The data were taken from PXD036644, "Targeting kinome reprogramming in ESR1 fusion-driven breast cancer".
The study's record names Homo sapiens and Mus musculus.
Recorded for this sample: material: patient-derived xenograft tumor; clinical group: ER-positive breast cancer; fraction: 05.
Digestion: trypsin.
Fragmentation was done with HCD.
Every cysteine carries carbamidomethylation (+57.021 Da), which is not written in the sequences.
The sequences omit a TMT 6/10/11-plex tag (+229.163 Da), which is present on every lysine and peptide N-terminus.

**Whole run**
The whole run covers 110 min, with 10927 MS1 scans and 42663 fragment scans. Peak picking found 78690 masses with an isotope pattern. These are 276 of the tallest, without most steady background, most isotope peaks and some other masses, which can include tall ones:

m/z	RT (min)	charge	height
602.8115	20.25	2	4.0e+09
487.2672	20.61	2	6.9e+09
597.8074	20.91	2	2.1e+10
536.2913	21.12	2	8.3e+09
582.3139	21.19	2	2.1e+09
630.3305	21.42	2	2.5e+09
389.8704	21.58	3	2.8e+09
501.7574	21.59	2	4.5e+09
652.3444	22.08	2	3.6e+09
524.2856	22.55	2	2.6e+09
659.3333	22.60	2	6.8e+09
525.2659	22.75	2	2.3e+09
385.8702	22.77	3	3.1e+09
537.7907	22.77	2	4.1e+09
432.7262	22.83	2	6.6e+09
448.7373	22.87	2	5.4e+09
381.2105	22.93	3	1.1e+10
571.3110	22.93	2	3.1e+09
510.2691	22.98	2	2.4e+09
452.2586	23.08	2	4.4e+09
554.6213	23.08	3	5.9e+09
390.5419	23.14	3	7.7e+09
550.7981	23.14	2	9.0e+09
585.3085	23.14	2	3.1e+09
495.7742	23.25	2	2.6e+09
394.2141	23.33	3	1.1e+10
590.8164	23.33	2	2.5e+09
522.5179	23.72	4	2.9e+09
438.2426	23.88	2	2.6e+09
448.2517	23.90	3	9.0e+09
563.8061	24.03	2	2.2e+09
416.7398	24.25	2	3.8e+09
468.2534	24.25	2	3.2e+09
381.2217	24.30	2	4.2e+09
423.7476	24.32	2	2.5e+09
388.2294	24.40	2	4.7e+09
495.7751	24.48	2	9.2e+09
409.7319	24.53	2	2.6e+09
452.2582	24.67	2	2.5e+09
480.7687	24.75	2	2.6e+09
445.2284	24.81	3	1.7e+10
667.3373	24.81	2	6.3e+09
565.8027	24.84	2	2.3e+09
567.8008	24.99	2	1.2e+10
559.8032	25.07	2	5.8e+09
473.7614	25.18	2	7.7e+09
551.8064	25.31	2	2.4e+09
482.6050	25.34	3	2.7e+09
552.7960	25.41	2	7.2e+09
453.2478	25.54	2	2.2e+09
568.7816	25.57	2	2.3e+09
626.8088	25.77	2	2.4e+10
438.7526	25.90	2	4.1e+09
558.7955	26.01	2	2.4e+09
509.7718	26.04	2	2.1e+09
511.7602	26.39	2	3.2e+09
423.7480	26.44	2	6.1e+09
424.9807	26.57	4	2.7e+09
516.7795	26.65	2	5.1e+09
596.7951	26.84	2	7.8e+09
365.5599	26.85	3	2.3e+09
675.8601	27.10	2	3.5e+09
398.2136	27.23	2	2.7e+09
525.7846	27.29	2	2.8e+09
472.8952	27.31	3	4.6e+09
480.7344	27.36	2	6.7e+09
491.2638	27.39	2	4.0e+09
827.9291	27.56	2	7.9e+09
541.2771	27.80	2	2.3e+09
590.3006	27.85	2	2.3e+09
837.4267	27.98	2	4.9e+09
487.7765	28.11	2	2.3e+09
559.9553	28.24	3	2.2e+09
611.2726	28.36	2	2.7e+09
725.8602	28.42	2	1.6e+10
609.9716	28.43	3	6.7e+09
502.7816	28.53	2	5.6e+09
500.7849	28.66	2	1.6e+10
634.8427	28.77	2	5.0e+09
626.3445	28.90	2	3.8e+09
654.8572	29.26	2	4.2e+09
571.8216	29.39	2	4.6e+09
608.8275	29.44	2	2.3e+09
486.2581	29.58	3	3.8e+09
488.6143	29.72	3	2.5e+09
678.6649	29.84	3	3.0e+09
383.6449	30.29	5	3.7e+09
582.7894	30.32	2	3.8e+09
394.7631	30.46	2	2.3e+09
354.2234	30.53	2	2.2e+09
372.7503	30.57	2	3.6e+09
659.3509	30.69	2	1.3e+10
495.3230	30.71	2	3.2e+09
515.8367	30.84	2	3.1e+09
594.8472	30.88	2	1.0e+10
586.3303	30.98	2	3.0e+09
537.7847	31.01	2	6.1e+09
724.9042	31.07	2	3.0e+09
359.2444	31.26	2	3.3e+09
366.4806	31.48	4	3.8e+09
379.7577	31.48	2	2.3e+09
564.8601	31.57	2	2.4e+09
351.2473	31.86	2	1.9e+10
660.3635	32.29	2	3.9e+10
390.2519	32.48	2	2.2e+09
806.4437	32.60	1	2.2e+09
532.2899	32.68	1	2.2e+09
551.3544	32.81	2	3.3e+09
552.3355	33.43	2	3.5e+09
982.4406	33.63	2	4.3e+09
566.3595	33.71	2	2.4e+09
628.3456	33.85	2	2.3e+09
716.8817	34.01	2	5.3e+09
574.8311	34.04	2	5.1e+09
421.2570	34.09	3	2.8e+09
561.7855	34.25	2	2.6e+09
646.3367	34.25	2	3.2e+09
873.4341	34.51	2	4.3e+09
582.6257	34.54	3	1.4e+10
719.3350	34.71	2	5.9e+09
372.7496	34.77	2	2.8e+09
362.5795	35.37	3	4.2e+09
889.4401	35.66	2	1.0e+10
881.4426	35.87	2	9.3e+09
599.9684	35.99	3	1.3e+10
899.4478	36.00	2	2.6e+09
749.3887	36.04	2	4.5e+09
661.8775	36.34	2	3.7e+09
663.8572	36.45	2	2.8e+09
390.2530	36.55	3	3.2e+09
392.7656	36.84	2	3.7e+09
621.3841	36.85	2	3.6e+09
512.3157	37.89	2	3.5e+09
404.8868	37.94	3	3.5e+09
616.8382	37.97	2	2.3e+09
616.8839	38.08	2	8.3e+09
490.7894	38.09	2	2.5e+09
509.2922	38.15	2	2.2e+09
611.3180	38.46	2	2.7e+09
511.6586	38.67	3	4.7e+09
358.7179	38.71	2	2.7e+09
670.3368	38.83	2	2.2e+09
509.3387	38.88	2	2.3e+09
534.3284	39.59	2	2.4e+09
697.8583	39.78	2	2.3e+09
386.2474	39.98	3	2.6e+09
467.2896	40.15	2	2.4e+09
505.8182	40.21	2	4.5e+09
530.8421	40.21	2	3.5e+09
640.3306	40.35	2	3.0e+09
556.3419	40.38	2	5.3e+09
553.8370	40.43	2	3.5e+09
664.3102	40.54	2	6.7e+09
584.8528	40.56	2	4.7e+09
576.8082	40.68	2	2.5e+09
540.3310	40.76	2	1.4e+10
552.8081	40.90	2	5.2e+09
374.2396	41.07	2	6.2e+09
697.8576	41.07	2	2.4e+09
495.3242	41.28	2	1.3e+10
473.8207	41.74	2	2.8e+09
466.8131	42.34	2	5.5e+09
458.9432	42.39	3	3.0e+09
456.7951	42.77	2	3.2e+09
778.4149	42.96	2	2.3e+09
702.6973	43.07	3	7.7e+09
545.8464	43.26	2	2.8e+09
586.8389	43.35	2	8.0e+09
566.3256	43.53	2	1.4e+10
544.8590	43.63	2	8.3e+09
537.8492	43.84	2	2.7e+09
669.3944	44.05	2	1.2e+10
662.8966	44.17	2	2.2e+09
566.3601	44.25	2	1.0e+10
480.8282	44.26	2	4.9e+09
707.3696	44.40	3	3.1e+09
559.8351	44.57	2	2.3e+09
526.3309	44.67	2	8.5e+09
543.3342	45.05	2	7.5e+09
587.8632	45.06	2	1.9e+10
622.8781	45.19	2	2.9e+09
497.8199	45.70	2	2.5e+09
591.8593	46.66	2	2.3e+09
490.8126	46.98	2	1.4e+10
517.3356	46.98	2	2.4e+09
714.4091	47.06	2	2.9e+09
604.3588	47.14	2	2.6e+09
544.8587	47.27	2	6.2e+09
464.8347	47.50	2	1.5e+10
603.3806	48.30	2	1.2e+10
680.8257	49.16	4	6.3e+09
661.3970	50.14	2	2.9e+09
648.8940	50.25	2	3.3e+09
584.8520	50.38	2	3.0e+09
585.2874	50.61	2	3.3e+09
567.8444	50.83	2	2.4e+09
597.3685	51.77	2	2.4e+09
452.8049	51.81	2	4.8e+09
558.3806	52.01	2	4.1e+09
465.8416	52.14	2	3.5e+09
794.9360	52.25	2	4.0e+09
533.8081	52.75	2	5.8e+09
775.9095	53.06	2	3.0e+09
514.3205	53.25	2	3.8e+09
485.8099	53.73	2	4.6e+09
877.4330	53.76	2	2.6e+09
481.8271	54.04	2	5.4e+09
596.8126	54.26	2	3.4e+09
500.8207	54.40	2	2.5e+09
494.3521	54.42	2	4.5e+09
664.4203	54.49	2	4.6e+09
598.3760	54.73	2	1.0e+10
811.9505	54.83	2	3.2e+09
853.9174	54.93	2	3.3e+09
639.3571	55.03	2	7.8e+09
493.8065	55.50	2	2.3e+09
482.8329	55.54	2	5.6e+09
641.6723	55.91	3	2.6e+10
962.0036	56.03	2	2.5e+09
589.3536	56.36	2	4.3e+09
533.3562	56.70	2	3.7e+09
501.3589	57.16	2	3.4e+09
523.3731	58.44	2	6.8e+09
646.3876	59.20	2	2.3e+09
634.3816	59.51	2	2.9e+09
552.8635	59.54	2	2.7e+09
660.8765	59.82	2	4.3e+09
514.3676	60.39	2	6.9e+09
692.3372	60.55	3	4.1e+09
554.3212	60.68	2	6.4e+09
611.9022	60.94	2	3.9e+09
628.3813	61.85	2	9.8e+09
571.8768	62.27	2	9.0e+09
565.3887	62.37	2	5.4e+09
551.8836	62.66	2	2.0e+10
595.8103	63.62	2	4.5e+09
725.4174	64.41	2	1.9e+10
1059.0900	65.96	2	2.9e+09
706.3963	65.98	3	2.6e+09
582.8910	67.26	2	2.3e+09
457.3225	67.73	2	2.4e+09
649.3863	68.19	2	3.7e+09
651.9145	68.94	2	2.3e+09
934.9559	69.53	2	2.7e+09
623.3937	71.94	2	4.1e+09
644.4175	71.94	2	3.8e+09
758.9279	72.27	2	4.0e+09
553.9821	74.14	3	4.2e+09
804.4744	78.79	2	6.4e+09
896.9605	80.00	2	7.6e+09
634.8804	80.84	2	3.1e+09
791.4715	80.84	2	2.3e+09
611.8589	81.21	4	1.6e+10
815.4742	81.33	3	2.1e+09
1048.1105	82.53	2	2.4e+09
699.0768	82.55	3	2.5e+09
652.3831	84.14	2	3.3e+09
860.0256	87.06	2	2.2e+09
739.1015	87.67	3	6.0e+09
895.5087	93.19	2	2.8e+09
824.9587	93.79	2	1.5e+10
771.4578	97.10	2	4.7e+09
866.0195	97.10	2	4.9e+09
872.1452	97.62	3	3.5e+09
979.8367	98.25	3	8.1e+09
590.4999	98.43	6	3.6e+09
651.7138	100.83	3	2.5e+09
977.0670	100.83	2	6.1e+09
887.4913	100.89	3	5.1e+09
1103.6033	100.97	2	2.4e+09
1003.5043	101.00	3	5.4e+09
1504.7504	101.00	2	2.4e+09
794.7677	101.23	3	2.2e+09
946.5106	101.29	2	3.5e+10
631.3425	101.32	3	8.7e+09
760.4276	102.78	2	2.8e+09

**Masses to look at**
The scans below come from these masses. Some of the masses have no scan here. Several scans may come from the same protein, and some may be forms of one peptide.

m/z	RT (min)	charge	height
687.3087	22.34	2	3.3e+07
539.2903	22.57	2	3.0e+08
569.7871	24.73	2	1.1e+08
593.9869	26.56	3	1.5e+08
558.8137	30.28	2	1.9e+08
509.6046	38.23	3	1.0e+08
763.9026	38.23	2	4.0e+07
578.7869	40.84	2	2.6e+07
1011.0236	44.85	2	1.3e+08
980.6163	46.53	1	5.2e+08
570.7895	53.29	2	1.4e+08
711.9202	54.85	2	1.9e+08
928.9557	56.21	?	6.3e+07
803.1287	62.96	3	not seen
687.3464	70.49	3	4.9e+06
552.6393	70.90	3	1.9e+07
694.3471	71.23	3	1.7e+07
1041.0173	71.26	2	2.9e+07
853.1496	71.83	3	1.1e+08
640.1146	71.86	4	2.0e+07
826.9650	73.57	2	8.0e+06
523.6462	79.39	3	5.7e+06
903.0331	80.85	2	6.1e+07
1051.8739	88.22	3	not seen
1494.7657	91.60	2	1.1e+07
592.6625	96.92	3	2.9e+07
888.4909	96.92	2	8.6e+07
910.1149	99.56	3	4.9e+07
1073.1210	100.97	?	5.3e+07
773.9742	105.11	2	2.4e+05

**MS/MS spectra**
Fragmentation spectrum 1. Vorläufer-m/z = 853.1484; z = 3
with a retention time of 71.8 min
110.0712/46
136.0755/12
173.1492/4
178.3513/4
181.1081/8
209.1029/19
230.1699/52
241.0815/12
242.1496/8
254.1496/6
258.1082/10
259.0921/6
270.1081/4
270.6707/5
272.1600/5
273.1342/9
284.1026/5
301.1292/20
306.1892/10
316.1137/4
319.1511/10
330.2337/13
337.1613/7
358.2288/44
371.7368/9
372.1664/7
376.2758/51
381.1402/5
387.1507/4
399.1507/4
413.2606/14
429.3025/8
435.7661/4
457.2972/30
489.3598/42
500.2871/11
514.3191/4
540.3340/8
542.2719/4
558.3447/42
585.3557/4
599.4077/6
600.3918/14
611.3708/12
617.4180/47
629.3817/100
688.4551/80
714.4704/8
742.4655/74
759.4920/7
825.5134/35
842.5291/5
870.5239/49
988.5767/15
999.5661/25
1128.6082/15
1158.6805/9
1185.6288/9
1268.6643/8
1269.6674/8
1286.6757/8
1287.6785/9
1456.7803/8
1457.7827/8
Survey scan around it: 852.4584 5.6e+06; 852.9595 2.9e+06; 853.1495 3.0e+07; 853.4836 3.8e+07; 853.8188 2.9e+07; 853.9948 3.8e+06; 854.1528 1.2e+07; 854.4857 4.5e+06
Candidate: QVTALQEEGTLGLYHAQLK (99%)
Source protein: Golgin subfamily B member 1 (GOLGB1, Q14789)
Labelled peaks: 110.0712 imm(H), 136.0755 imm(Y), 181.1081 int HA-CO, 209.1029 int HA, 230.1699 whole tag, 241.0815 int EE-H2O, 242.1496 int LQ, 254.1496 int VTA-H2O, 258.1082 int QE, 259.0921 int EE, 272.1600 int VTA, 273.1342 int YH-CO, 301.1292 int YH, 316.1137 int EEG, 330.2337 a1, 337.1613 int HAQ, 358.2288 b1, 372.1664 int YHA, 376.2758 y1, 387.1507 int QEE, 413.2606 y5(2+), 429.3025 a2, 457.2972 b2, 489.3598 y2, 540.3340 b3-H2O, 558.3447 b3, 599.4077 y3-H2O, 600.3918 y3-NH3, 611.3708 b4-H2O, 617.4180 y3, 629.3817 b4, 688.4551 y4, 714.4704 a5, 742.4655 b5, 825.5134 y5, 842.5291 a6, 870.5239 b6, 988.5767 y6, 999.5661 b7, 1128.6082 b8, 1158.6805 y8, 1185.6288 b9, 1268.6643 b10-H2O, 1269.6674 b10-H2O isotope, 1286.6757 b10, 1287.6785 b10 isotope, 1456.7803 b12, 1457.7827 b12 isotope

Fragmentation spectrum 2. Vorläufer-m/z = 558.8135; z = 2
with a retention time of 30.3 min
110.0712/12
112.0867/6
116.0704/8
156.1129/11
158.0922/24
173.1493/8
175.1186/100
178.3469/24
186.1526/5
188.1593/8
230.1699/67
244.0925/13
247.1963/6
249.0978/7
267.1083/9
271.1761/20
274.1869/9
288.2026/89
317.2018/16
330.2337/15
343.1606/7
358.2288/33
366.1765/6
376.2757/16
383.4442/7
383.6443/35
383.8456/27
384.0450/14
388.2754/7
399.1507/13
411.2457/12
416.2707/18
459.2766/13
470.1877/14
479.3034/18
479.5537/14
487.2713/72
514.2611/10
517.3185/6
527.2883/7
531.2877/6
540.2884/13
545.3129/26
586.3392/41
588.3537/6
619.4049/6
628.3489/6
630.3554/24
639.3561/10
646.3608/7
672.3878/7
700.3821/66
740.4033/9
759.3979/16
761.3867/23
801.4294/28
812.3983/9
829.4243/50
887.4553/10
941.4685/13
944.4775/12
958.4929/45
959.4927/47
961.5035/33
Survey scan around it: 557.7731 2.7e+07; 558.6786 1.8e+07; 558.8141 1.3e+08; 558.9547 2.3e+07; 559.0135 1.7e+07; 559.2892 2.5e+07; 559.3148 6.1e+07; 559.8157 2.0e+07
Candidate: QEVNELR (99%)
Source protein: Golgin subfamily B member 1 (GOLGB1, Q14789)
Labelled peaks: 112.0867 imm(R-NH3), 158.0922 y1-NH3, 175.1186 y1, 230.1699 whole tag, 244.0925 int NE, 271.1761 y2-NH3, 288.2026 y2, 330.2337 a1, 343.1606 int EVN, 358.2288 b1, 459.2766 a2, 487.2713 b2, 514.2611 y4-NH3, 531.2877 y4, 586.3392 b3, 630.3554 y5, 672.3878 a4, 700.3821 b4, 759.3979 y6, 801.4294 a5, 812.3983 b5-NH3, 829.4243 b5

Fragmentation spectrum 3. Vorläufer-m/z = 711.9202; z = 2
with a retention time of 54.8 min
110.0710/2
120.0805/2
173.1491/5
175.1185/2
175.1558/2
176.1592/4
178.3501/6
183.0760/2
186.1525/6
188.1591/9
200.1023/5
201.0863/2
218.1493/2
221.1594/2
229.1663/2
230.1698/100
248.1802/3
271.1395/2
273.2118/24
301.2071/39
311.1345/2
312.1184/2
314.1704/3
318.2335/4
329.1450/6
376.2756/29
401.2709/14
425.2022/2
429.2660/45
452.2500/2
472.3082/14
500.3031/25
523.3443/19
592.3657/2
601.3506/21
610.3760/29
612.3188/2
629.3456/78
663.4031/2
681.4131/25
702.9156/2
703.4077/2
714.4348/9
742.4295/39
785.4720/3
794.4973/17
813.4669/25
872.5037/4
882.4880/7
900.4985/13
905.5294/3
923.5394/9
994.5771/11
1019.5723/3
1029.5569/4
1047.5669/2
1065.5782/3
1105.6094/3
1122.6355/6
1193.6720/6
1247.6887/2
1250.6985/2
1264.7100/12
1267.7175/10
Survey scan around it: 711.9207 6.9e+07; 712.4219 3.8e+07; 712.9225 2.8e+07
Candidate: AQAELASFK (99%)
Source protein: Golgin subfamily B member 1 (GOLGB1, Q14789)
Labelled peaks: 120.0805 imm(F), 183.0760 int AE-H2O, 200.1023 int QA, 201.0863 int AE, 230.1698 whole tag, 273.2118 a1, 301.2071 b1, 311.1345 int QAE-H2O, 314.1704 int AEL, 329.1450 int QAE, 376.2756 y1, 401.2709 a2, 429.2660 b2, 472.3082 a3, 500.3031 b3, 523.3443 y2, 592.3657 y3-H2O, 601.3506 a4, 610.3760 y3, 612.3188 b4-NH3, 629.3456 b4, 663.4031 y4-H2O, 681.4131 y4, 702.9156 precursor-H2O(2+), 703.4077 precursor-NH3(2+), 714.4348 a5, 742.4295 b5, 785.4720 a6, 794.4973 y5, 813.4669 b6, 872.5037 a7, 882.4880 b7-H2O, 900.4985 b7, 905.5294 y6-H2O, 923.5394 y6, 994.5771 y7, 1019.5723 a8, 1029.5569 b8-H2O, 1047.5669 b8, 1105.6094 y8-NH3, 1122.6355 y8

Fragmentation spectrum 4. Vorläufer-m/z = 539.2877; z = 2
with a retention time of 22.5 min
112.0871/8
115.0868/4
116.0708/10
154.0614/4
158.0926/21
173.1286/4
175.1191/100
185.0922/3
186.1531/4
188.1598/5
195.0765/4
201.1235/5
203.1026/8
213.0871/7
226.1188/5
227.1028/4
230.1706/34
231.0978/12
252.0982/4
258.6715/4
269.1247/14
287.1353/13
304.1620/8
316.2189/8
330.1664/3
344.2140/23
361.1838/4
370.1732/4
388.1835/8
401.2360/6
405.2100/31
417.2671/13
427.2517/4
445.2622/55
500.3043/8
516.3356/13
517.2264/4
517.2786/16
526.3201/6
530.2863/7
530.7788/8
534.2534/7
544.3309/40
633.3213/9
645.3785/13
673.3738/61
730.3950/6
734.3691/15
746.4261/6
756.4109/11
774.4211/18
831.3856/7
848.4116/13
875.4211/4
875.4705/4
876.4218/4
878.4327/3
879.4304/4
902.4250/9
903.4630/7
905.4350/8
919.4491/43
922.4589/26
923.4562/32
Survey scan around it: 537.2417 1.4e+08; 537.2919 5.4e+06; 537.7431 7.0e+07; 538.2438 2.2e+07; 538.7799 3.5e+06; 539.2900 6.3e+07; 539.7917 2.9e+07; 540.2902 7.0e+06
Candidate: NTVETER (99%)
Source protein: Golgin subfamily B member 1 (GOLGB1, Q14789)
Labelled peaks: 112.0871 imm(R-NH3), 158.0926 y1-NH3, 173.1286 int TV-CO, 175.1191 y1, 201.1235 int TV, 203.1026 int ET-CO, 213.0871 int ET-H2O, 230.1706 whole tag, 231.0978 int ET, 287.1353 y2-NH3, 304.1620 y2, 316.2189 a1, 330.1664 int TVE, 344.2140 b1, 388.1835 y3-NH3, 405.2100 y3, 417.2671 a2, 427.2517 b2-H2O, 445.2622 b2, 516.3356 a3, 517.2264 y4-NH3, 526.3201 b3-H2O, 530.2863 precursor-H2O(2+), 530.7788 precursor-NH3(2+), 534.2534 y4, 544.3309 b3, 633.3213 y5, 645.3785 a4, 673.3738 b4, 734.3691 y6, 746.4261 a5, 756.4109 b5-H2O, 774.4211 b5, 875.4705 a6, 903.4630 b6

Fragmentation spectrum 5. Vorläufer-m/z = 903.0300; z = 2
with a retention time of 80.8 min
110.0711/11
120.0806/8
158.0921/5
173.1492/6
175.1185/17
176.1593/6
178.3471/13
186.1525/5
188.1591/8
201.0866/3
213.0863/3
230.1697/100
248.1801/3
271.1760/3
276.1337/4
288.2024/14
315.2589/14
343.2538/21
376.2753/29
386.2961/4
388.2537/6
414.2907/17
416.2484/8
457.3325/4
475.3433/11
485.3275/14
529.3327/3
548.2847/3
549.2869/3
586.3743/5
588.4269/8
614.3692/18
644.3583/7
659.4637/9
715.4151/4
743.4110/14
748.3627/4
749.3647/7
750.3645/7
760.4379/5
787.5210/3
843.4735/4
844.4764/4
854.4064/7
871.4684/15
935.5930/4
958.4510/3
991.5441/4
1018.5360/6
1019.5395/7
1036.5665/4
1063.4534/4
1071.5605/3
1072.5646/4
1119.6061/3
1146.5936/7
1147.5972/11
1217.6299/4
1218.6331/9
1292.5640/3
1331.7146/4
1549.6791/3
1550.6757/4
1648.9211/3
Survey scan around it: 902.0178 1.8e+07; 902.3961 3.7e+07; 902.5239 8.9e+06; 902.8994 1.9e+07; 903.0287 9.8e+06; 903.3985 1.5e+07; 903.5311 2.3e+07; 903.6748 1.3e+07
Candidate: LAAEEQFQALVK (99%)
Source protein: Golgin subfamily B member 1 (GOLGB1, Q14789)
Labelled peaks: 120.0806 imm(F), 230.1697 whole tag, 315.2589 a1, 343.2538 b1, 376.2753 y1, 386.2961 a2, 414.2907 b2, 457.3325 a3, 475.3433 y2, 485.3275 b3, 586.3743 a4, 588.4269 y3, 614.3692 b4, 659.4637 y4, 715.4151 a5, 743.4110 b5, 787.5210 y5, 843.4735 a6, 844.4764 a6 isotope, 871.4684 b6, 1018.5360 b7, 1019.5395 b7 isotope, 1146.5936 b8, 1217.6299 b9

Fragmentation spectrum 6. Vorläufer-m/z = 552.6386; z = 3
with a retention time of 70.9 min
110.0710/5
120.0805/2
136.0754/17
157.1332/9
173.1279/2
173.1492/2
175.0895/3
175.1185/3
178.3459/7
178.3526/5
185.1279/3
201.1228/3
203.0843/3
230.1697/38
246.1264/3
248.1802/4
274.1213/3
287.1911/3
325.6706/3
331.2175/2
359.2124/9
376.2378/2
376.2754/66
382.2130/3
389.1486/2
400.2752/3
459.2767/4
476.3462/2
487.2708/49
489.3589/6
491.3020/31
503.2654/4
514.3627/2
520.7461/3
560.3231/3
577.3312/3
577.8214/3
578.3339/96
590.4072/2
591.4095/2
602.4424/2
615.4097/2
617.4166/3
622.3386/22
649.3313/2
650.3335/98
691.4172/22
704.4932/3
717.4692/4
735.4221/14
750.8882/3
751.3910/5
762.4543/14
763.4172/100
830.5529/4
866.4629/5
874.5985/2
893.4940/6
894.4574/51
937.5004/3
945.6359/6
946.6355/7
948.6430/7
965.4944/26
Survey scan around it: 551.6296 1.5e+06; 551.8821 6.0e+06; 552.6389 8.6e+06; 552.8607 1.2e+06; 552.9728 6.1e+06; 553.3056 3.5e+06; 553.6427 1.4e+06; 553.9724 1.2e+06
Candidate: EQYLMAISDK (99%)
Source protein: Golgin subfamily B member 1 (GOLGB1, Q14789)
Labelled peaks: 136.0754 imm(Y), 157.1332 int AI-CO, 173.1279 int IS-CO, 175.0895 int MA-CO, 185.1279 int AI, 201.1228 int IS, 203.0843 int MA, 230.1697 whole tag, 331.2175 a1, 359.2124 b1, 376.2754 y1, 459.2767 a2, 487.2708 b2, 491.3020 y2, 560.3231 y3-H2O, 578.3339 y3, 622.3386 a3, 650.3335 b3, 691.4172 y4, 735.4221 a4, 762.4543 y5, 763.4172 b4, 866.4629 a5, 893.4940 y6, 894.4574 b5, 937.5004 a6, 965.4944 b6

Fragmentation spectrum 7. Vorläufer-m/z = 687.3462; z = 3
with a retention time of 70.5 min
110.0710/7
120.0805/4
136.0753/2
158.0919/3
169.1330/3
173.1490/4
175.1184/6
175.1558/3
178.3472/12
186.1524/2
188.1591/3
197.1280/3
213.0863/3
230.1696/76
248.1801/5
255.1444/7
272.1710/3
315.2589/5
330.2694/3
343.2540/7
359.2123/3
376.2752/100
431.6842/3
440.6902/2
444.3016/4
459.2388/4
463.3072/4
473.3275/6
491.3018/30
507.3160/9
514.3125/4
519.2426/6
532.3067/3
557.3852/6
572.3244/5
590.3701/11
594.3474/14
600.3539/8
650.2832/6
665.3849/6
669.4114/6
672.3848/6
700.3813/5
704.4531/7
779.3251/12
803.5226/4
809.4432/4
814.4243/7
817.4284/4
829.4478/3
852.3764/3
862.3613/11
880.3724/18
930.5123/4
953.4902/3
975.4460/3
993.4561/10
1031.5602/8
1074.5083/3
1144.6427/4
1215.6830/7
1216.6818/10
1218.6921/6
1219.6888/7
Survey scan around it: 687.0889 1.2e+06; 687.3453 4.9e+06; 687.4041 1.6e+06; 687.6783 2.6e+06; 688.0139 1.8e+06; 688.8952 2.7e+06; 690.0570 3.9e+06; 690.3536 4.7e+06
Candidate: ECMETLLSSNASMK via the M+1 peak (99%)
Source protein: Golgin subfamily B member 1 (GOLGB1, Q14789)
Labelled peaks: 230.1696 whole tag, 359.2123 b1, 376.2752 y1, 507.3160 y2, 519.2426 b2, 594.3474 y3, 650.2832 b3, 665.3849 y4, 779.3251 b4, 852.3764 a5, 862.3613 b5-H2O, 880.3724 b5, 953.4902 y7, 975.4460 b6-H2O, 993.4561 b6

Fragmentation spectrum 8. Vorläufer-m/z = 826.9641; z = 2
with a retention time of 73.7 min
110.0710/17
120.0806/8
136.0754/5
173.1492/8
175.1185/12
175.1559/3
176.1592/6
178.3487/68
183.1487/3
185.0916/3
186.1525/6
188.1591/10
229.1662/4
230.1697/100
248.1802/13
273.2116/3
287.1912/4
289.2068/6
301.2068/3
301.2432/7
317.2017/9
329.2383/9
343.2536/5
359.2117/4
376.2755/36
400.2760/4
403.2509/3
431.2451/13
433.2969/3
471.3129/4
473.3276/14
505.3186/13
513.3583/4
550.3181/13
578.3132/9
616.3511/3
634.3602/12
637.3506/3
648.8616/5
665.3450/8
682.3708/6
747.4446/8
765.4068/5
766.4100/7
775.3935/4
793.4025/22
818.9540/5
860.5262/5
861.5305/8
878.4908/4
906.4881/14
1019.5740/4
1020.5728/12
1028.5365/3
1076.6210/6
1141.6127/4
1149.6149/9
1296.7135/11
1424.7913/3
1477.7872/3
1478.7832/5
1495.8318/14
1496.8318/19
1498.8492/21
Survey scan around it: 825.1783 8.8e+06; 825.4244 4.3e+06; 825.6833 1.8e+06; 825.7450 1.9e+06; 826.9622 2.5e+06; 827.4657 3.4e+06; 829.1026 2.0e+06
Candidate: SNFSQLLEEK (99%)
Source protein: Golgin subfamily B member 1 (GOLGB1, Q14789)
Labelled peaks: 120.0806 imm(F), 230.1697 whole tag, 289.2068 a1, 317.2017 b1, 376.2755 y1, 403.2509 a2, 431.2451 b2, 505.3186 y2, 550.3181 a3, 578.3132 b3, 616.3511 y3-H2O, 634.3602 y3, 637.3506 a4, 665.3450 b4, 747.4446 y4, 765.4068 a5, 775.3935 b5-H2O, 793.4025 b5, 860.5262 y5, 878.4908 a6, 906.4881 b6, 1019.5740 b7

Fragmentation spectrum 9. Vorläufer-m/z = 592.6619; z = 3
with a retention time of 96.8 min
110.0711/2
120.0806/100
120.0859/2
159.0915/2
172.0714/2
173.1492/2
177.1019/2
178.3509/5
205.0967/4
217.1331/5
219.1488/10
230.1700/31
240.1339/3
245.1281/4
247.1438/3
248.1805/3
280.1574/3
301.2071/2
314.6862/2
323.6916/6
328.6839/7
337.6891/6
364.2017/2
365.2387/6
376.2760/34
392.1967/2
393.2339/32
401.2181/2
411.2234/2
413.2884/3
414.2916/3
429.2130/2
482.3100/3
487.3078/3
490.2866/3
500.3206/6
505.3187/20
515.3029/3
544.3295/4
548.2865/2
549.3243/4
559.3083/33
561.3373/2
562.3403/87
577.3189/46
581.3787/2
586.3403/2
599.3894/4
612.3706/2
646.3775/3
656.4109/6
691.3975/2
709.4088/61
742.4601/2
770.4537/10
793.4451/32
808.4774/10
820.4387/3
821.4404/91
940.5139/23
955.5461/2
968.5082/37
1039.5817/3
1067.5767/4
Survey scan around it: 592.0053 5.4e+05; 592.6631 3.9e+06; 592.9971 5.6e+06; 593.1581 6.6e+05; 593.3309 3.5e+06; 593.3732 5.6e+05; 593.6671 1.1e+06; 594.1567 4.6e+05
Candidate: YPSPFFVFGEK (99%)
Source protein: ATP-dependent RNA helicase A (DHX9, Q08211)
Labelled peaks: 120.0806 imm(F), 177.1019 int FG-CO, 205.0967 int FG, 217.1331 int PF-CO, 219.1488 int FV-CO, 230.1700 whole tag, 245.1281 int PF, 247.1438 int FV, 365.2387 a1, 376.2760 y1, 392.1967 int PFF, 393.2339 b1, 429.2130 int PSPF, 487.3078 y2-H2O, 490.2866 b2, 505.3187 y2, 544.3295 y3-H2O, 549.3243 a3, 559.3083 b3-H2O, 562.3403 y3, 577.3189 b3, 691.3975 y4-H2O, 709.4088 y4, 793.4451 a5, 808.4774 y5, 821.4404 b5, 940.5139 a6, 955.5461 y6, 968.5082 b6, 1039.5817 a7, 1067.5767 b7

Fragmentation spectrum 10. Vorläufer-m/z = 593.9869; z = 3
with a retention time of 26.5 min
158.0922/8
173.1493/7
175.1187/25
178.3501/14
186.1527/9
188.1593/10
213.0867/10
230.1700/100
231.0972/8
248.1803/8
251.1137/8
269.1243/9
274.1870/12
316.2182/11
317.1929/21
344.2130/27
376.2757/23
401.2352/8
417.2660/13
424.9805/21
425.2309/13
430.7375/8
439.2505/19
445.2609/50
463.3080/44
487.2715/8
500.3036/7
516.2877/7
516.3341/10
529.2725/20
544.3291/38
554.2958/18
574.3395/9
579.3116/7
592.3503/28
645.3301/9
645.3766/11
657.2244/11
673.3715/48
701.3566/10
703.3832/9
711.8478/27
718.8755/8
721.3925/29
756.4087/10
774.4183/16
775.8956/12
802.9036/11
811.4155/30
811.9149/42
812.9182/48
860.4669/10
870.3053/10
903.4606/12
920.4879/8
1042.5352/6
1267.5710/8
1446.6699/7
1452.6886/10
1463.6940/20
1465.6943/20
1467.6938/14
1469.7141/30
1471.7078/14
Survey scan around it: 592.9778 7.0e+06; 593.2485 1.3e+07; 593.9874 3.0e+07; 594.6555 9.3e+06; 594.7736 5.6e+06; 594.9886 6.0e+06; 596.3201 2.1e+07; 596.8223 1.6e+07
Compared with scan 4, the neutral mass is about 702.38 Da heavier. The peaks in common include that scan's b1, b2, b3, b4, b5 and b6.
Candidate: NTVETEREESK (99%)
Source protein: Golgin subfamily B member 1 (GOLGB1, Q14789)
Labelled peaks: 230.1700 whole tag, 316.2182 a1, 344.2130 b1, 376.2757 y1, 417.2660 a2, 430.7375 y5-NH3(2+), 439.2505 y5(2+), 445.2609 b2, 463.3080 y2, 516.3341 a3, 544.3291 b3, 554.2958 y7(2+), 574.3395 y3-H2O, 592.3503 y3, 645.3766 a4, 673.3715 b4, 703.3832 y4-H2O, 718.8755 y10(2+), 721.3925 y4, 756.4087 b5-H2O, 774.4183 b5, 860.4669 y5-NH3, 903.4606 b6, 1042.5352 b7-NH3

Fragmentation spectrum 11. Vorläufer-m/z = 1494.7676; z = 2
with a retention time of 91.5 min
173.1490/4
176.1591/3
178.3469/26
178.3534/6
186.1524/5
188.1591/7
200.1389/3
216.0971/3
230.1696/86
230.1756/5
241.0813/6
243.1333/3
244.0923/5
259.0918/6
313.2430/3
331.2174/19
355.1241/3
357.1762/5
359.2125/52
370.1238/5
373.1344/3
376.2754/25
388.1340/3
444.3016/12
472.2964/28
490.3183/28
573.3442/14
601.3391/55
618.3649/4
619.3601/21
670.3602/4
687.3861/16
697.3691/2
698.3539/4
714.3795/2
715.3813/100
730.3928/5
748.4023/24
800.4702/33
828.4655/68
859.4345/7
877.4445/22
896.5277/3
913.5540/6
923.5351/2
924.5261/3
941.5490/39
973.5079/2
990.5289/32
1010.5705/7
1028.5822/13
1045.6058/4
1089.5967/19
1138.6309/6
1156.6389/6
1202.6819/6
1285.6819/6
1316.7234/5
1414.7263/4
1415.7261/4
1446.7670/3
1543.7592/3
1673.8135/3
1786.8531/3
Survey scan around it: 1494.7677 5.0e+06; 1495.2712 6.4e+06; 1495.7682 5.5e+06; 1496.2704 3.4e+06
Candidate: ELENLLSQEEEENIVLEEENK (99%)
Source protein: Golgin subfamily B member 1 (GOLGB1, Q14789)
Labelled peaks: 216.0971 int SQ, 230.1696 whole tag, 241.0813 int EE-H2O, 243.1333 int LE, 244.0923 int EN, 259.0918 int EE, 331.2174 a1, 355.1241 int EEN-H2O, 357.1762 int LEN, 359.2125 b1, 370.1238 int EEE-H2O, 373.1344 int EEN, 376.2754 y1, 388.1340 int EEE, 444.3016 a2, 472.2964 b2, 490.3183 y2, 573.3442 a3, 601.3391 b3, 619.3601 y3, 687.3861 a4, 697.3691 b4-H2O, 698.3539 b4-NH3, 714.3795 y10-H2O(2+), 715.3813 b4, 730.3928 y4-H2O, 748.4023 y4, 800.4702 a5, 828.4655 b5, 859.4345 y5-H2O, 877.4445 y5, 913.5540 a6, 923.5351 b6-H2O, 924.5261 b6-NH3, 941.5490 b6, 973.5079 y6-NH3, 990.5289 y6, 1010.5705 b7-H2O, 1028.5822 b7, 1089.5967 y7, 1138.6309 b8-H2O, 1156.6389 b8, 1202.6819 y8, 1285.6819 b9, 1316.7234 y9, 1414.7263 b10, 1415.7261 b10 isotope, 1543.7592 b11, 1786.8531 b13

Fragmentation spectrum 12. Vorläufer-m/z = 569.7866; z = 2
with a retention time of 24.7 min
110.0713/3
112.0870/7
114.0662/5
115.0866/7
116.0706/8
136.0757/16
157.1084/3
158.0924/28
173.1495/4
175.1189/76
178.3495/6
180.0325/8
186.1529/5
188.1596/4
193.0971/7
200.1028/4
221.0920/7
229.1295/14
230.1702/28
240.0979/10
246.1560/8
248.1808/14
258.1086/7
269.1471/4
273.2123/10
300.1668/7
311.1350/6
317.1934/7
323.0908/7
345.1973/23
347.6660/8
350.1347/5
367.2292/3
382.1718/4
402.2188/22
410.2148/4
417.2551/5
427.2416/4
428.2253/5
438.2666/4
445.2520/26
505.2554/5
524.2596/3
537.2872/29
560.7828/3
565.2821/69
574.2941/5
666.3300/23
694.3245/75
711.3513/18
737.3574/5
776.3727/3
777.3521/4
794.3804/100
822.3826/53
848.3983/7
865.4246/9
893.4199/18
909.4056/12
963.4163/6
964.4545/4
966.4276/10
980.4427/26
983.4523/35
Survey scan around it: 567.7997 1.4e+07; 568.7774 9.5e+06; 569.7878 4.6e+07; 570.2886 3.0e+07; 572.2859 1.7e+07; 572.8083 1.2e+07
Candidate: DGYEQAAR (99%)
Source protein: T-complex protein 1 subunit epsilon (CCT5, P48643)
Labelled peaks: 112.0870 imm(R-NH3), 136.0757 imm(Y), 157.1084 y1-H2O, 158.0924 y1-NH3, 175.1189 y1, 193.0971 int GY-CO, 200.1028 int QA, 221.0920 int GY, 229.1295 y2-NH3, 230.1702 whole tag, 240.0979 int EQ-H2O, 246.1560 y2, 258.1086 int EQ, 300.1668 y3-NH3, 317.1934 y3, 345.1973 b1, 350.1347 int GYE, 402.2188 b2, 427.2416 y4-H2O, 428.2253 y4-NH3, 445.2520 y4, 537.2872 a3, 560.7828 precursor-H2O(2+), 565.2821 b3, 574.2941 y5, 666.3300 a4, 694.3245 b4, 737.3574 y6, 776.3727 y7-H2O, 777.3521 y7-NH3, 794.3804 y7, 822.3826 b5, 865.4246 a6, 893.4199 b6, 964.4545 b7

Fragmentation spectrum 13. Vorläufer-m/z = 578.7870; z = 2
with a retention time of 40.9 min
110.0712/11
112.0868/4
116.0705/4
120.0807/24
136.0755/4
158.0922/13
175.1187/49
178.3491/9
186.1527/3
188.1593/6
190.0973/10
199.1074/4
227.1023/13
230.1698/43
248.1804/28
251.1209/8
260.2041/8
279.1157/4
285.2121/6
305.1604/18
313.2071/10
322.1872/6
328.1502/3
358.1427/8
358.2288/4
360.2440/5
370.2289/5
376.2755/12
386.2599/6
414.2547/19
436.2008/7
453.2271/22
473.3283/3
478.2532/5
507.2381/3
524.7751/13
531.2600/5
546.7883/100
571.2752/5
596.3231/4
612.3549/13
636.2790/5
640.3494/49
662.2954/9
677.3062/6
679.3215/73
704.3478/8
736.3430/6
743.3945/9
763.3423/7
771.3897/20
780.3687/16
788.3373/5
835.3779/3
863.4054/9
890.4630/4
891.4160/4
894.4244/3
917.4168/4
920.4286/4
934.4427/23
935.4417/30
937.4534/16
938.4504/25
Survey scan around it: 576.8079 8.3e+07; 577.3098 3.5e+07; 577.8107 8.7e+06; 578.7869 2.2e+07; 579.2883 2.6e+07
Candidate: M[Oxidation]TPEMFR (99%)
Source protein: ATP-dependent RNA helicase A (DHX9, Q08211)
Labelled peaks: 112.0868 imm(R-NH3), 120.0807 imm(F), 158.0922 y1-NH3, 175.1187 y1, 230.1698 whole tag, 305.1604 y2-NH3, 322.1872 y2, 328.1502 int TPE, 358.1427 int PEM, 414.2547 b2-CH4SO, 436.2008 y3-NH3, 453.2271 y3, 478.2532 b2, 546.7883 precursor-CH4SO(2+), 640.3494 b4-CH4SO, 662.2954 y5-NH3, 679.3215 y5, 704.3478 b4, 763.3423 y6-NH3, 771.3897 b5-CH4SO, 780.3687 y6

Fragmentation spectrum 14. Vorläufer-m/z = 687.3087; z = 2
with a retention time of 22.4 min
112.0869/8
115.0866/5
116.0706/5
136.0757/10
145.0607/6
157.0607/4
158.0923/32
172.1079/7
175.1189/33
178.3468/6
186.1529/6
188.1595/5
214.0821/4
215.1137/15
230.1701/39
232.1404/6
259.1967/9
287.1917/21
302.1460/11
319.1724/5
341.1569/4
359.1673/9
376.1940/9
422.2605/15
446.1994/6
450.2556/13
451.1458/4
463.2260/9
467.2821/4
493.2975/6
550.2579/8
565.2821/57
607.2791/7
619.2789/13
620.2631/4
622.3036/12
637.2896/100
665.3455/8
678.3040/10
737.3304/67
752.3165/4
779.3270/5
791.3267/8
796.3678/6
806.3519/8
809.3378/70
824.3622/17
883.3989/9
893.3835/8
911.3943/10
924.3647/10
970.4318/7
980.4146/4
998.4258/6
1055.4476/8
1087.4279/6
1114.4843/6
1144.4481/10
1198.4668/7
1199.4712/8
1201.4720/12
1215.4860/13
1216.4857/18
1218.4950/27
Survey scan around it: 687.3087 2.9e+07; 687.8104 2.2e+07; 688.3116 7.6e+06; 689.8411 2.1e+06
Candidate: GYDGDSSSGSGR (99%)
Source protein: Tight junction protein ZO-3 (TJP3, O95049)
Labelled peaks: 112.0869 imm(R-NH3), 136.0757 imm(Y), 145.0607 int SG, 158.0923 y1-NH3, 175.1189 y1, 215.1137 y2-NH3, 230.1701 whole tag, 232.1404 y2, 259.1967 a1, 287.1917 b1, 302.1460 y3-NH3, 319.1724 y3, 359.1673 y4-NH3, 376.1940 y4, 422.2605 a2, 446.1994 y5-NH3, 450.2556 b2, 451.1458 int YDGD, 463.2260 y5, 550.2579 y6, 565.2821 b3, 619.2789 y7-H2O, 620.2631 y7-NH3, 622.3036 b4, 637.2896 y7, 678.3040 precursor-H2O(2+), 737.3304 b5, 752.3165 y8, 791.3267 y9-H2O, 796.3678 a6, 806.3519 b6-H2O, 809.3378 y9, 824.3622 b6, 883.3989 a7, 893.3835 b7-H2O, 911.3943 b7, 924.3647 y10, 970.4318 a8, 980.4146 b8-H2O, 998.4258 b8, 1055.4476 b9, 1087.4279 y11

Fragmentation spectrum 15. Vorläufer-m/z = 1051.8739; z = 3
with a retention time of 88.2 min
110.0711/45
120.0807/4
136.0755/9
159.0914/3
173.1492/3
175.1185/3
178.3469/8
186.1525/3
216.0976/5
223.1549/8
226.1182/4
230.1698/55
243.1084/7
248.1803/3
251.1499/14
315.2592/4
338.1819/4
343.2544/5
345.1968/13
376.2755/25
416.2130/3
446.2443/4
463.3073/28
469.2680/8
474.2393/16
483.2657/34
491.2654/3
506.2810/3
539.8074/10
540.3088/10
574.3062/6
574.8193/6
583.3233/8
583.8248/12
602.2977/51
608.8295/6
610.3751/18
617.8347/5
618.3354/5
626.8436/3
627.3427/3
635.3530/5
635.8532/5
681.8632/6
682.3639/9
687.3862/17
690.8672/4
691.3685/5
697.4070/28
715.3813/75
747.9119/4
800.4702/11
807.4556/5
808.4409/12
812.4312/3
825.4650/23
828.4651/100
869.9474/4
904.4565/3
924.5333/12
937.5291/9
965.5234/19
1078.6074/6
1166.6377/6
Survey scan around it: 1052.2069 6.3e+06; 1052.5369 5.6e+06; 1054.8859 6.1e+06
Candidate: DEQLLHLSSQLEDSYNQVQSFSK (99%)
Source protein: Golgin subfamily B member 1 (GOLGB1, Q14789)
Labelled peaks: 110.0711 imm(H), 120.0807 imm(F), 136.0755 imm(Y), 216.0976 int SQ, 223.1549 y2-H2O(2+), 230.1698 whole tag, 243.1084 int NQ, 251.1499 int LH, 338.1819 int HLS, 345.1968 b1, 376.2755 y1, 416.2130 int LSSQ, 446.2443 a2, 463.3073 y2, 474.2393 b2, 483.2657 b6(2+), 539.8074 b7(2+), 540.3088 b7(2+) isotope, 574.3062 a3, 583.3233 b8(2+), 583.8248 y8(2+), 602.2977 b3, 610.3751 y3, 617.8347 b9-H2O(2+), 618.3354 b9-H2O(2+) isotope, 626.8436 b9(2+), 627.3427 b9(2+) isotope, 681.8632 b10-H2O(2+), 682.3639 b10-H2O(2+) isotope, 687.3862 a4, 690.8672 b10(2+), 691.3685 b10(2+) isotope, 697.4070 y4, 715.3813 b4, 800.4702 a5, 807.4556 y5-H2O, 808.4409 y5-NH3, 825.4650 y5, 828.4651 b5, 924.5333 y6, 937.5291 a6, 965.5234 b6, 1078.6074 b7, 1166.6377 y8

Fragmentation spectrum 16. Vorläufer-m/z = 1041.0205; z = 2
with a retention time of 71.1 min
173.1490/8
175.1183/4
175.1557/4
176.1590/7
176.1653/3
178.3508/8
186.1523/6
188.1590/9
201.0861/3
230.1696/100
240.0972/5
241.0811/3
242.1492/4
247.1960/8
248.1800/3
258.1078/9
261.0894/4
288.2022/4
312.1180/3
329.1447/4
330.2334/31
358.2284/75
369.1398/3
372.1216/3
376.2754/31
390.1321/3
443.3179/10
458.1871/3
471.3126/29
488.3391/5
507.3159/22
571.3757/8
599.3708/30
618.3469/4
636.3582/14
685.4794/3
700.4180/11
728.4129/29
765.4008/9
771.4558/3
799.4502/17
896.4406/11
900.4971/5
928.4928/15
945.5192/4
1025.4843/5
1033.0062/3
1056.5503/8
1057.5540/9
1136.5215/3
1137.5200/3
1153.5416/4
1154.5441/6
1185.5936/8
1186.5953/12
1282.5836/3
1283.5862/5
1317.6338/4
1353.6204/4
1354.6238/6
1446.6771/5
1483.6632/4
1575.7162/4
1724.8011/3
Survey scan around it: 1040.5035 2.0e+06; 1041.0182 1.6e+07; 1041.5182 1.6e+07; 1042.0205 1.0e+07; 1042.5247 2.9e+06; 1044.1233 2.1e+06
Candidate: QLQEAEQEMEEMK (99%)
Source protein: Golgin subfamily B member 1 (GOLGB1, Q14789)
Labelled peaks: 201.0861 int EA, 230.1696 whole tag, 240.0972 int QE-H2O, 242.1492 int LQ, 258.1078 int QE, 261.0894 int EM, 329.1447 int QEA, 330.2334 a1, 358.2284 b1, 372.1216 int EME-H2O, 376.2754 y1, 390.1321 int EME, 443.3179 a2, 458.1871 int QEAE, 471.3126 b2, 507.3159 y2, 571.3757 a3, 599.3708 b3, 618.3469 y3-H2O, 636.3582 y3, 700.4180 a4, 728.4129 b4, 765.4008 y4, 771.4558 a5, 799.4502 b5, 896.4406 y5, 900.4971 a6, 928.4928 b6, 1025.4843 y6, 1056.5503 b7, 1057.5540 b7 isotope, 1136.5215 y7-NH3, 1137.5200 y7-NH3 isotope, 1153.5416 y7, 1185.5936 b8, 1282.5836 y8, 1353.6204 y9, 1354.6238 y9 isotope

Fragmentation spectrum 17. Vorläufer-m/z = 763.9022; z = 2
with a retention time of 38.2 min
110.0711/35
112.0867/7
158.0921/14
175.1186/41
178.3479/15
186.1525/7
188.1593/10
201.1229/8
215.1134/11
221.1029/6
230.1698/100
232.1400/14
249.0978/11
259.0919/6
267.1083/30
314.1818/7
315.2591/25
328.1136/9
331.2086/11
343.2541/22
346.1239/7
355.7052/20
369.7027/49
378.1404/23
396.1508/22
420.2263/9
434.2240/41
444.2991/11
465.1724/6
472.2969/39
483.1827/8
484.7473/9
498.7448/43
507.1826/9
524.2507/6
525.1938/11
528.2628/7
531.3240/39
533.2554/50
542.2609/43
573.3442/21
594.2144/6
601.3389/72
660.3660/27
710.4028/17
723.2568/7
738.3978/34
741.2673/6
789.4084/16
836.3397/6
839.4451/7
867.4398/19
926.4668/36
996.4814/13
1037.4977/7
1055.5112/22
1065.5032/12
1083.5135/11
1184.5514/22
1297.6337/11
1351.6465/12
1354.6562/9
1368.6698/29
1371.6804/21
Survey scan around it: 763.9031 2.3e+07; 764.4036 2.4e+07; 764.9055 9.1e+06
Candidate: LEEHEESLVGR (99%)
Source protein: Golgin subfamily B member 1 (GOLGB1, Q14789)
Labelled peaks: 110.0711 imm(H), 112.0867 imm(R-NH3), 158.0921 y1-NH3, 175.1186 y1, 201.1229 int SL, 215.1134 y2-NH3, 230.1698 whole tag, 232.1400 y2, 249.0978 int EH-H2O, 259.0919 int EE, 267.1083 int EH, 314.1818 y3-NH3, 315.2591 a1, 328.1136 int EES-H2O, 331.2086 y3, 343.2541 b1, 346.1239 int EES, 378.1404 int EEH-H2O, 396.1508 int EEH, 434.2240 b5(2+), 472.2969 b2, 483.1827 int HEES, 498.7448 b6(2+), 525.1938 int EEHE, 528.2628 y9(2+), 531.3240 y5, 533.2554 b7-H2O(2+), 542.2609 b7(2+), 573.3442 a3, 601.3389 b3, 660.3660 y6, 710.4028 a4, 738.3978 b4, 789.4084 y7, 839.4451 a5, 867.4398 b5, 926.4668 y8, 996.4814 b6, 1037.4977 y9-H2O, 1055.5112 y9, 1065.5032 b7-H2O, 1083.5135 b7, 1184.5514 y10

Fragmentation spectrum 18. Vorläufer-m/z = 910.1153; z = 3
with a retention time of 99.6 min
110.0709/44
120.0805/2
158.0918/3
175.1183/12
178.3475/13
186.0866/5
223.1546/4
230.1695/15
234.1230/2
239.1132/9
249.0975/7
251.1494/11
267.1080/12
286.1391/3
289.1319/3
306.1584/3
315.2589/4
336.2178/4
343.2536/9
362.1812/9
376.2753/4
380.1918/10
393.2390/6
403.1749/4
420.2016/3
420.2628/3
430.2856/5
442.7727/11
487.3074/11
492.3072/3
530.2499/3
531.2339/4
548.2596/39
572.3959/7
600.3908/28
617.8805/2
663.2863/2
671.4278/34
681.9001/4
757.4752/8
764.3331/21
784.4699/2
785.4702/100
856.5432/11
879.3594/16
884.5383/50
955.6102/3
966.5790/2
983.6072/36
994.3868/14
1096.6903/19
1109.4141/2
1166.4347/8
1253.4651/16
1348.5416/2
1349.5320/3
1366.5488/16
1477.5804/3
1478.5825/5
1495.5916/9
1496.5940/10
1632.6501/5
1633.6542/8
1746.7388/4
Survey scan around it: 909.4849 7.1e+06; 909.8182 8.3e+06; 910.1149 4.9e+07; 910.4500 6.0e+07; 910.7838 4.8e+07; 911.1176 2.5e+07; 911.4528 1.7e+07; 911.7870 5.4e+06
Candidate: LSGLANVVLHELSGDDDTDQNMR (99%)
Source protein: Golgin subfamily B member 1 (GOLGB1, Q14789)
Labelled peaks: 110.0709 imm(H), 158.0918 y1-NH3, 175.1183 y1, 186.0866 int AN, 223.1546 int LH-CO, 230.1695 whole tag, 239.1132 int HE-CO, 249.0975 int HE-H2O, 251.1494 int LH, 267.1080 int HE, 289.1319 y2-NH3, 306.1584 y2, 315.2589 a1, 343.2536 b1, 362.1812 int LHE-H2O, 380.1918 int LHE, 403.1749 y3-NH3, 420.2016 y3, 430.2856 b2, 487.3074 b3, 530.2499 y4-H2O, 531.2339 y4-NH3, 548.2596 y4, 572.3959 a4, 600.3908 b4, 663.2863 y5, 671.4278 b5, 681.9001 b11(2+), 757.4752 a6, 764.3331 y6, 785.4702 b6, 856.5432 a7, 879.3594 y7, 884.5383 b7, 955.6102 a8, 966.5790 b8-NH3, 983.6072 b8, 994.3868 y8, 1096.6903 b9, 1109.4141 y9, 1166.4347 y10, 1253.4651 y11, 1348.5416 y12-H2O, 1349.5320 y12-NH3, 1366.5488 y12, 1477.5804 y13-H2O, 1478.5825 y13-H2O isotope, 1495.5916 y13, 1496.5940 y13 isotope, 1632.6501 y14, 1633.6542 y14 isotope

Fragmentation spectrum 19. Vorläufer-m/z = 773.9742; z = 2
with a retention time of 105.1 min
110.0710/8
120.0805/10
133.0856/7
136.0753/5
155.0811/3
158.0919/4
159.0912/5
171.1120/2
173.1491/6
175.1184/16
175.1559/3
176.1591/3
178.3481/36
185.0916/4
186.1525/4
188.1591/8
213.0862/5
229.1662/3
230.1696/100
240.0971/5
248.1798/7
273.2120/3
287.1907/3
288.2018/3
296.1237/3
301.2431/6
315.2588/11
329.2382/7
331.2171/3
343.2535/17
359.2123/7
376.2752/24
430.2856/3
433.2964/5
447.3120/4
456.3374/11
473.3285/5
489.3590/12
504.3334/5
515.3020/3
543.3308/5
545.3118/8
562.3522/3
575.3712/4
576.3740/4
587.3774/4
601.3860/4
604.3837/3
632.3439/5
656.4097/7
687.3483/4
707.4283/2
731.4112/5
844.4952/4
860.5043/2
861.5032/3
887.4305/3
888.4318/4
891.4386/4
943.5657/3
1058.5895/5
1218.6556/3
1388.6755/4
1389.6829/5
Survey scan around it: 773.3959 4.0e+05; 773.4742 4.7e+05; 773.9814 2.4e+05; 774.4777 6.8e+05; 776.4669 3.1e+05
Candidate: ISDSVLVDIK (99%)
Source protein: T-complex protein 1 subunit epsilon (CCT5, P48643)
Labelled peaks: 230.1696 whole tag, 315.2588 a1, 343.2535 b1, 376.2752 y1, 430.2856 b2, 489.3590 y2, 545.3118 b3, 604.3837 y3, 632.3439 b4, 731.4112 b5, 844.4952 b6, 943.5657 b7, 1058.5895 b8

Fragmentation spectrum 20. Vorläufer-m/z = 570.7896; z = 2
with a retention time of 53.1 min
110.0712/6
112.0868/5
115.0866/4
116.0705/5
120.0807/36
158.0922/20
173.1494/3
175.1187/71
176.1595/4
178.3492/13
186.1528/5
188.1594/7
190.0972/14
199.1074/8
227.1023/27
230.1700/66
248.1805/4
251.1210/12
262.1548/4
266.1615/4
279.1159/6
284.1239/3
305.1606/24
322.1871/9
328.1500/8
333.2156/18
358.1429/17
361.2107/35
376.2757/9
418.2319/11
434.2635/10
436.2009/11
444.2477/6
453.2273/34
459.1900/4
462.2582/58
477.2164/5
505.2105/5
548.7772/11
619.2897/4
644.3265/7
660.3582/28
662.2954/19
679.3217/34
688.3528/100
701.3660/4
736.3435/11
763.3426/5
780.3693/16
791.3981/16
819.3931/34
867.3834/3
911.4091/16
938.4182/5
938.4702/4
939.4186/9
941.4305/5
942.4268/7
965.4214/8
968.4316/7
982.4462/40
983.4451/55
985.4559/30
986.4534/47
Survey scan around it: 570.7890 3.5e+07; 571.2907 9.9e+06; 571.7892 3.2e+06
Against scan 13, the neutral mass is about 15.99 Da lighter. Recurring here: scan 13's y1, y2, y3, y5 and y6. Shifted by that mass: that scan's b2 to 462.2582, b4 to 688.3528.
Candidate: MTPEMFR (98%)
Source protein: ATP-dependent RNA helicase A (DHX9, Q08211)
Labelled peaks: 112.0868 imm(R-NH3), 120.0807 imm(F), 158.0922 y1-NH3, 175.1187 y1, 199.1074 int TP, 227.1023 int PE, 230.1700 whole tag, 251.1210 int MF-CO, 279.1159 int MF, 305.1606 y2-NH3, 322.1871 y2, 328.1500 int TPE, 333.2156 a1, 358.1429 int PEM, 361.2107 b1, 434.2635 a2, 436.2009 y3-NH3, 444.2477 b2-H2O, 453.2273 y3, 459.1900 int TPEM, 462.2582 b2, 505.2105 int PEMF, 660.3582 a4, 662.2954 y5-NH3, 679.3217 y5, 688.3528 b4, 763.3426 y6-NH3, 780.3693 y6, 791.3981 a5, 819.3931 b5

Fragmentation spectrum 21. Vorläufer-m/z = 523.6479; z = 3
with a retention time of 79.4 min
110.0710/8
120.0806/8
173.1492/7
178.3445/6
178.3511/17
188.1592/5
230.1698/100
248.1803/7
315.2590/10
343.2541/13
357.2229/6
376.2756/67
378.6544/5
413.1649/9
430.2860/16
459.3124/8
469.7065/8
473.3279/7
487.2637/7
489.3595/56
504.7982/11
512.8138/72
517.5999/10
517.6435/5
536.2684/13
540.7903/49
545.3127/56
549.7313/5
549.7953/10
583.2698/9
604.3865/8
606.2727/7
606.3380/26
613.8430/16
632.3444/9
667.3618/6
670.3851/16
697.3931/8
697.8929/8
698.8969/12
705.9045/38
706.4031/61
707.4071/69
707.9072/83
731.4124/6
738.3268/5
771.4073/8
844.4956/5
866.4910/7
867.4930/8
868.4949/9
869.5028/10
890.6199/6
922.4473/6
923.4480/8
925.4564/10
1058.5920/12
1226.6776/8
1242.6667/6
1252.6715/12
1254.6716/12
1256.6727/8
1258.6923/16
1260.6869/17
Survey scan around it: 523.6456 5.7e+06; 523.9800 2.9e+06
Relative to scan 19, this peptide measures about 21.99 Da heavier. The peaks in common include that scan's b1, b2, b3, b4, b5, b6, y1 and y2.
Candidate: ISDSVLVDIK, carrying a sodium ion in place of a proton (+21.982 Da) at an undetermined site (90%)
Source protein: T-complex protein 1 subunit epsilon (CCT5, P48643)
Labelled peaks: 230.1698 whole tag, 315.2590 a1, 343.2541 b1, 376.2756 y1, 430.2860 b2, 489.3595 y2, 512.8138 y7(2+), 517.6435 precursor-H2O(3+), 545.3127 b3, 613.8430 y9(2+), 632.3444 b4, 731.4124 b5, 844.4956 b6, 1226.6776 y9

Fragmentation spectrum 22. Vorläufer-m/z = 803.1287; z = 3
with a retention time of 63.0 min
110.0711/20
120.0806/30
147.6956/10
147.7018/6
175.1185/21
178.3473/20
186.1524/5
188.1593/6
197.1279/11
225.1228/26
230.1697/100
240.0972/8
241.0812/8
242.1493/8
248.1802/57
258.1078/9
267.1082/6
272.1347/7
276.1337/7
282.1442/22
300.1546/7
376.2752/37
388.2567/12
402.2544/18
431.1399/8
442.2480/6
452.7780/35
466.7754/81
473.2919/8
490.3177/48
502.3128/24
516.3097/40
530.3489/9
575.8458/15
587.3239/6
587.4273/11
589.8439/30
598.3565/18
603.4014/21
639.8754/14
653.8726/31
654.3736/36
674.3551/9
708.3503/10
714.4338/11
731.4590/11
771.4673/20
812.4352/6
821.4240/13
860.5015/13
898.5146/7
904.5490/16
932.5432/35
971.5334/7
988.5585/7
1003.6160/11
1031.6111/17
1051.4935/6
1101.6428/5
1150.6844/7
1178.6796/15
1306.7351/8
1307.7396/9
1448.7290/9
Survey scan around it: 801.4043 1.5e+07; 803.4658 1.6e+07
Candidate: KSEEVFQLQEQINK (99%)
Source protein: Golgin subfamily B member 1 (GOLGB1, Q14789)
Labelled peaks: 120.0806 imm(F), 230.1697 whole tag, 240.0972 int QE-H2O, 242.1493 int QL, 258.1078 int QE, 276.1337 int FQ, 376.2752 y1, 402.2544 b3(2+), 466.7754 b4(2+), 473.2919 y2-NH3, 490.3177 y2, 516.3097 b5(2+), 587.4273 b1, 589.8439 b6(2+), 603.4014 y3, 653.8726 b7(2+), 654.3736 b7(2+) isotope, 714.4338 y4-NH3, 731.4590 y4, 860.5015 y5, 904.5490 a4, 932.5432 b4, 971.5334 y6-NH3, 988.5585 y6, 1003.6160 a5, 1031.6111 b5, 1101.6428 y7, 1150.6844 a6, 1178.6796 b6, 1306.7351 b7, 1307.7396 b7 isotope

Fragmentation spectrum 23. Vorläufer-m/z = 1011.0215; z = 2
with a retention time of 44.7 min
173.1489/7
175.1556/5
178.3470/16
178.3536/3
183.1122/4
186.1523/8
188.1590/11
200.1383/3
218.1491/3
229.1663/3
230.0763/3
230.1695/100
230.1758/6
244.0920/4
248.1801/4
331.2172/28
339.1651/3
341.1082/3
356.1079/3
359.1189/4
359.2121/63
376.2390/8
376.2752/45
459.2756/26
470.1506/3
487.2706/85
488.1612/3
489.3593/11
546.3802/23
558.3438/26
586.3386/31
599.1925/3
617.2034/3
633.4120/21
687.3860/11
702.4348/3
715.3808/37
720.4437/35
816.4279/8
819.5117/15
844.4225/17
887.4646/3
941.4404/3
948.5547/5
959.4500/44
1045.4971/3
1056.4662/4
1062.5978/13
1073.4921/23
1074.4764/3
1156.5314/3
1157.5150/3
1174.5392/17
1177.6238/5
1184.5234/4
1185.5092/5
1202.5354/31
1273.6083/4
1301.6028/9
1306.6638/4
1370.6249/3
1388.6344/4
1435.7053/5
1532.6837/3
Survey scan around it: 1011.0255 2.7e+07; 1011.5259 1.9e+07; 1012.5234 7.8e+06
Candidate: EQVEEDNEVSSGLK (99%)
Source protein: Golgin subfamily B member 1 (GOLGB1, Q14789)
Labelled peaks: 230.0763 int DN, 230.1695 whole tag, 244.0920 int NE, 331.2172 a1, 341.1082 int EDN-H2O, 359.1189 int EDN, 359.2121 b1, 376.2752 y1, 459.2756 a2, 487.2706 b2, 488.1612 int EEDN, 489.3593 y2, 546.3802 y3, 558.3438 a3, 586.3386 b3, 633.4120 y4, 687.3860 a4, 702.4348 y5-H2O, 715.3808 b4, 720.4437 y5, 816.4279 a5, 819.5117 y6, 844.4225 b5, 941.4404 b6-H2O, 948.5547 y7, 959.4500 b6, 1045.4971 a7, 1056.4662 b7-NH3, 1062.5978 y8, 1073.4921 b7, 1174.5392 a8, 1177.6238 y9, 1184.5234 b8-H2O, 1185.5092 b8-NH3, 1202.5354 b8, 1273.6083 a9, 1301.6028 b9, 1306.6638 y10, 1370.6249 b10-H2O, 1388.6344 b10, 1435.7053 y11, 1532.6837 b12

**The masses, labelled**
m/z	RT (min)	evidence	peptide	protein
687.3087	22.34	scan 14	GYDGDSSSGSGR	TJP3
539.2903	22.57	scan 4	NTVETER	GOLGB1
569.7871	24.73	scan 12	DGYEQAAR	CCT5
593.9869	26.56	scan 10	NTVETEREESK	GOLGB1
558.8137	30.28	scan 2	QEVNELR	GOLGB1
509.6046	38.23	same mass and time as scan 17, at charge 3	LEEHEESLVGR	GOLGB1
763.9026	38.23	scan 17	LEEHEESLVGR	GOLGB1
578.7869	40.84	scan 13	M[Oxidation]TPEMFR	DHX9
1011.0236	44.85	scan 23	EQVEEDNEVSSGLK	GOLGB1
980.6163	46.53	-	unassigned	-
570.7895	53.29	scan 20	MTPEMFR	DHX9
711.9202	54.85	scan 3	AQAELASFK	GOLGB1
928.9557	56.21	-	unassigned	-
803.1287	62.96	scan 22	KSEEVFQLQEQINK	GOLGB1
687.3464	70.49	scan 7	ECMETLLSSNASMK via the M+1 peak	GOLGB1
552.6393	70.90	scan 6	EQYLMAISDK	GOLGB1
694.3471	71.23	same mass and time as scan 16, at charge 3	QLQEAEQEMEEMK	GOLGB1
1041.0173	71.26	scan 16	QLQEAEQEMEEMK	GOLGB1
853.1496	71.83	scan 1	QVTALQEEGTLGLYHAQLK	GOLGB1
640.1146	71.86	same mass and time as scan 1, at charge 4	QVTALQEEGTLGLYHAQLK	GOLGB1
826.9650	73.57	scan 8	SNFSQLLEEK	GOLGB1
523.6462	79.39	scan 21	ISDSVLVDIK + a sodium ion in place of a proton (+21.982 Da) (site open)	CCT5
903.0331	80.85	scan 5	LAAEEQFQALVK	GOLGB1
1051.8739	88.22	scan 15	DEQLLHLSSQLEDSYNQVQSFSK	GOLGB1
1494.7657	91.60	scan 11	ELENLLSQEEEENIVLEEENK	GOLGB1
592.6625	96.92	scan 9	YPSPFFVFGEK	DHX9
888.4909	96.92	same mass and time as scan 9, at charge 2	YPSPFFVFGEK	DHX9
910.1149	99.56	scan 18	LSGLANVVLHELSGDDDTDQNMR	GOLGB1
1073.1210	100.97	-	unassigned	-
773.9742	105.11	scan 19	ISDSVLVDIK	CCT5

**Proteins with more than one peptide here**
- Scans 1, 2, 3, 4, 5, 6, 7, 8, 10, 11, 15, 16, 17, 18, 22 and 23: 16 peptides of Golgin subfamily B member 1 (GOLGB1, Q14789). These scans cover residues 5-27, 261-271, 308-318, 947-960, 1084-1095, 1335-1348, 1663-1675, 1712-1725, 2073-2081, 2412-2432, 2617-2635, 2814-2836, 2968-2977, 3053-3062 and 3148-3154 of its 3259 residues.
- Scans 9, 13 and 20: 2 peptides of ATP-dependent RNA helicase A (DHX9, Q08211). These scans cover residues 789-795 and 1038-1048 of its 1270 residues.
- Scans 12, 19 and 21: 2 peptides of T-complex protein 1 subunit epsilon (CCT5, P48643). These scans cover residues 135-142 and 151-160 of its 541 residues.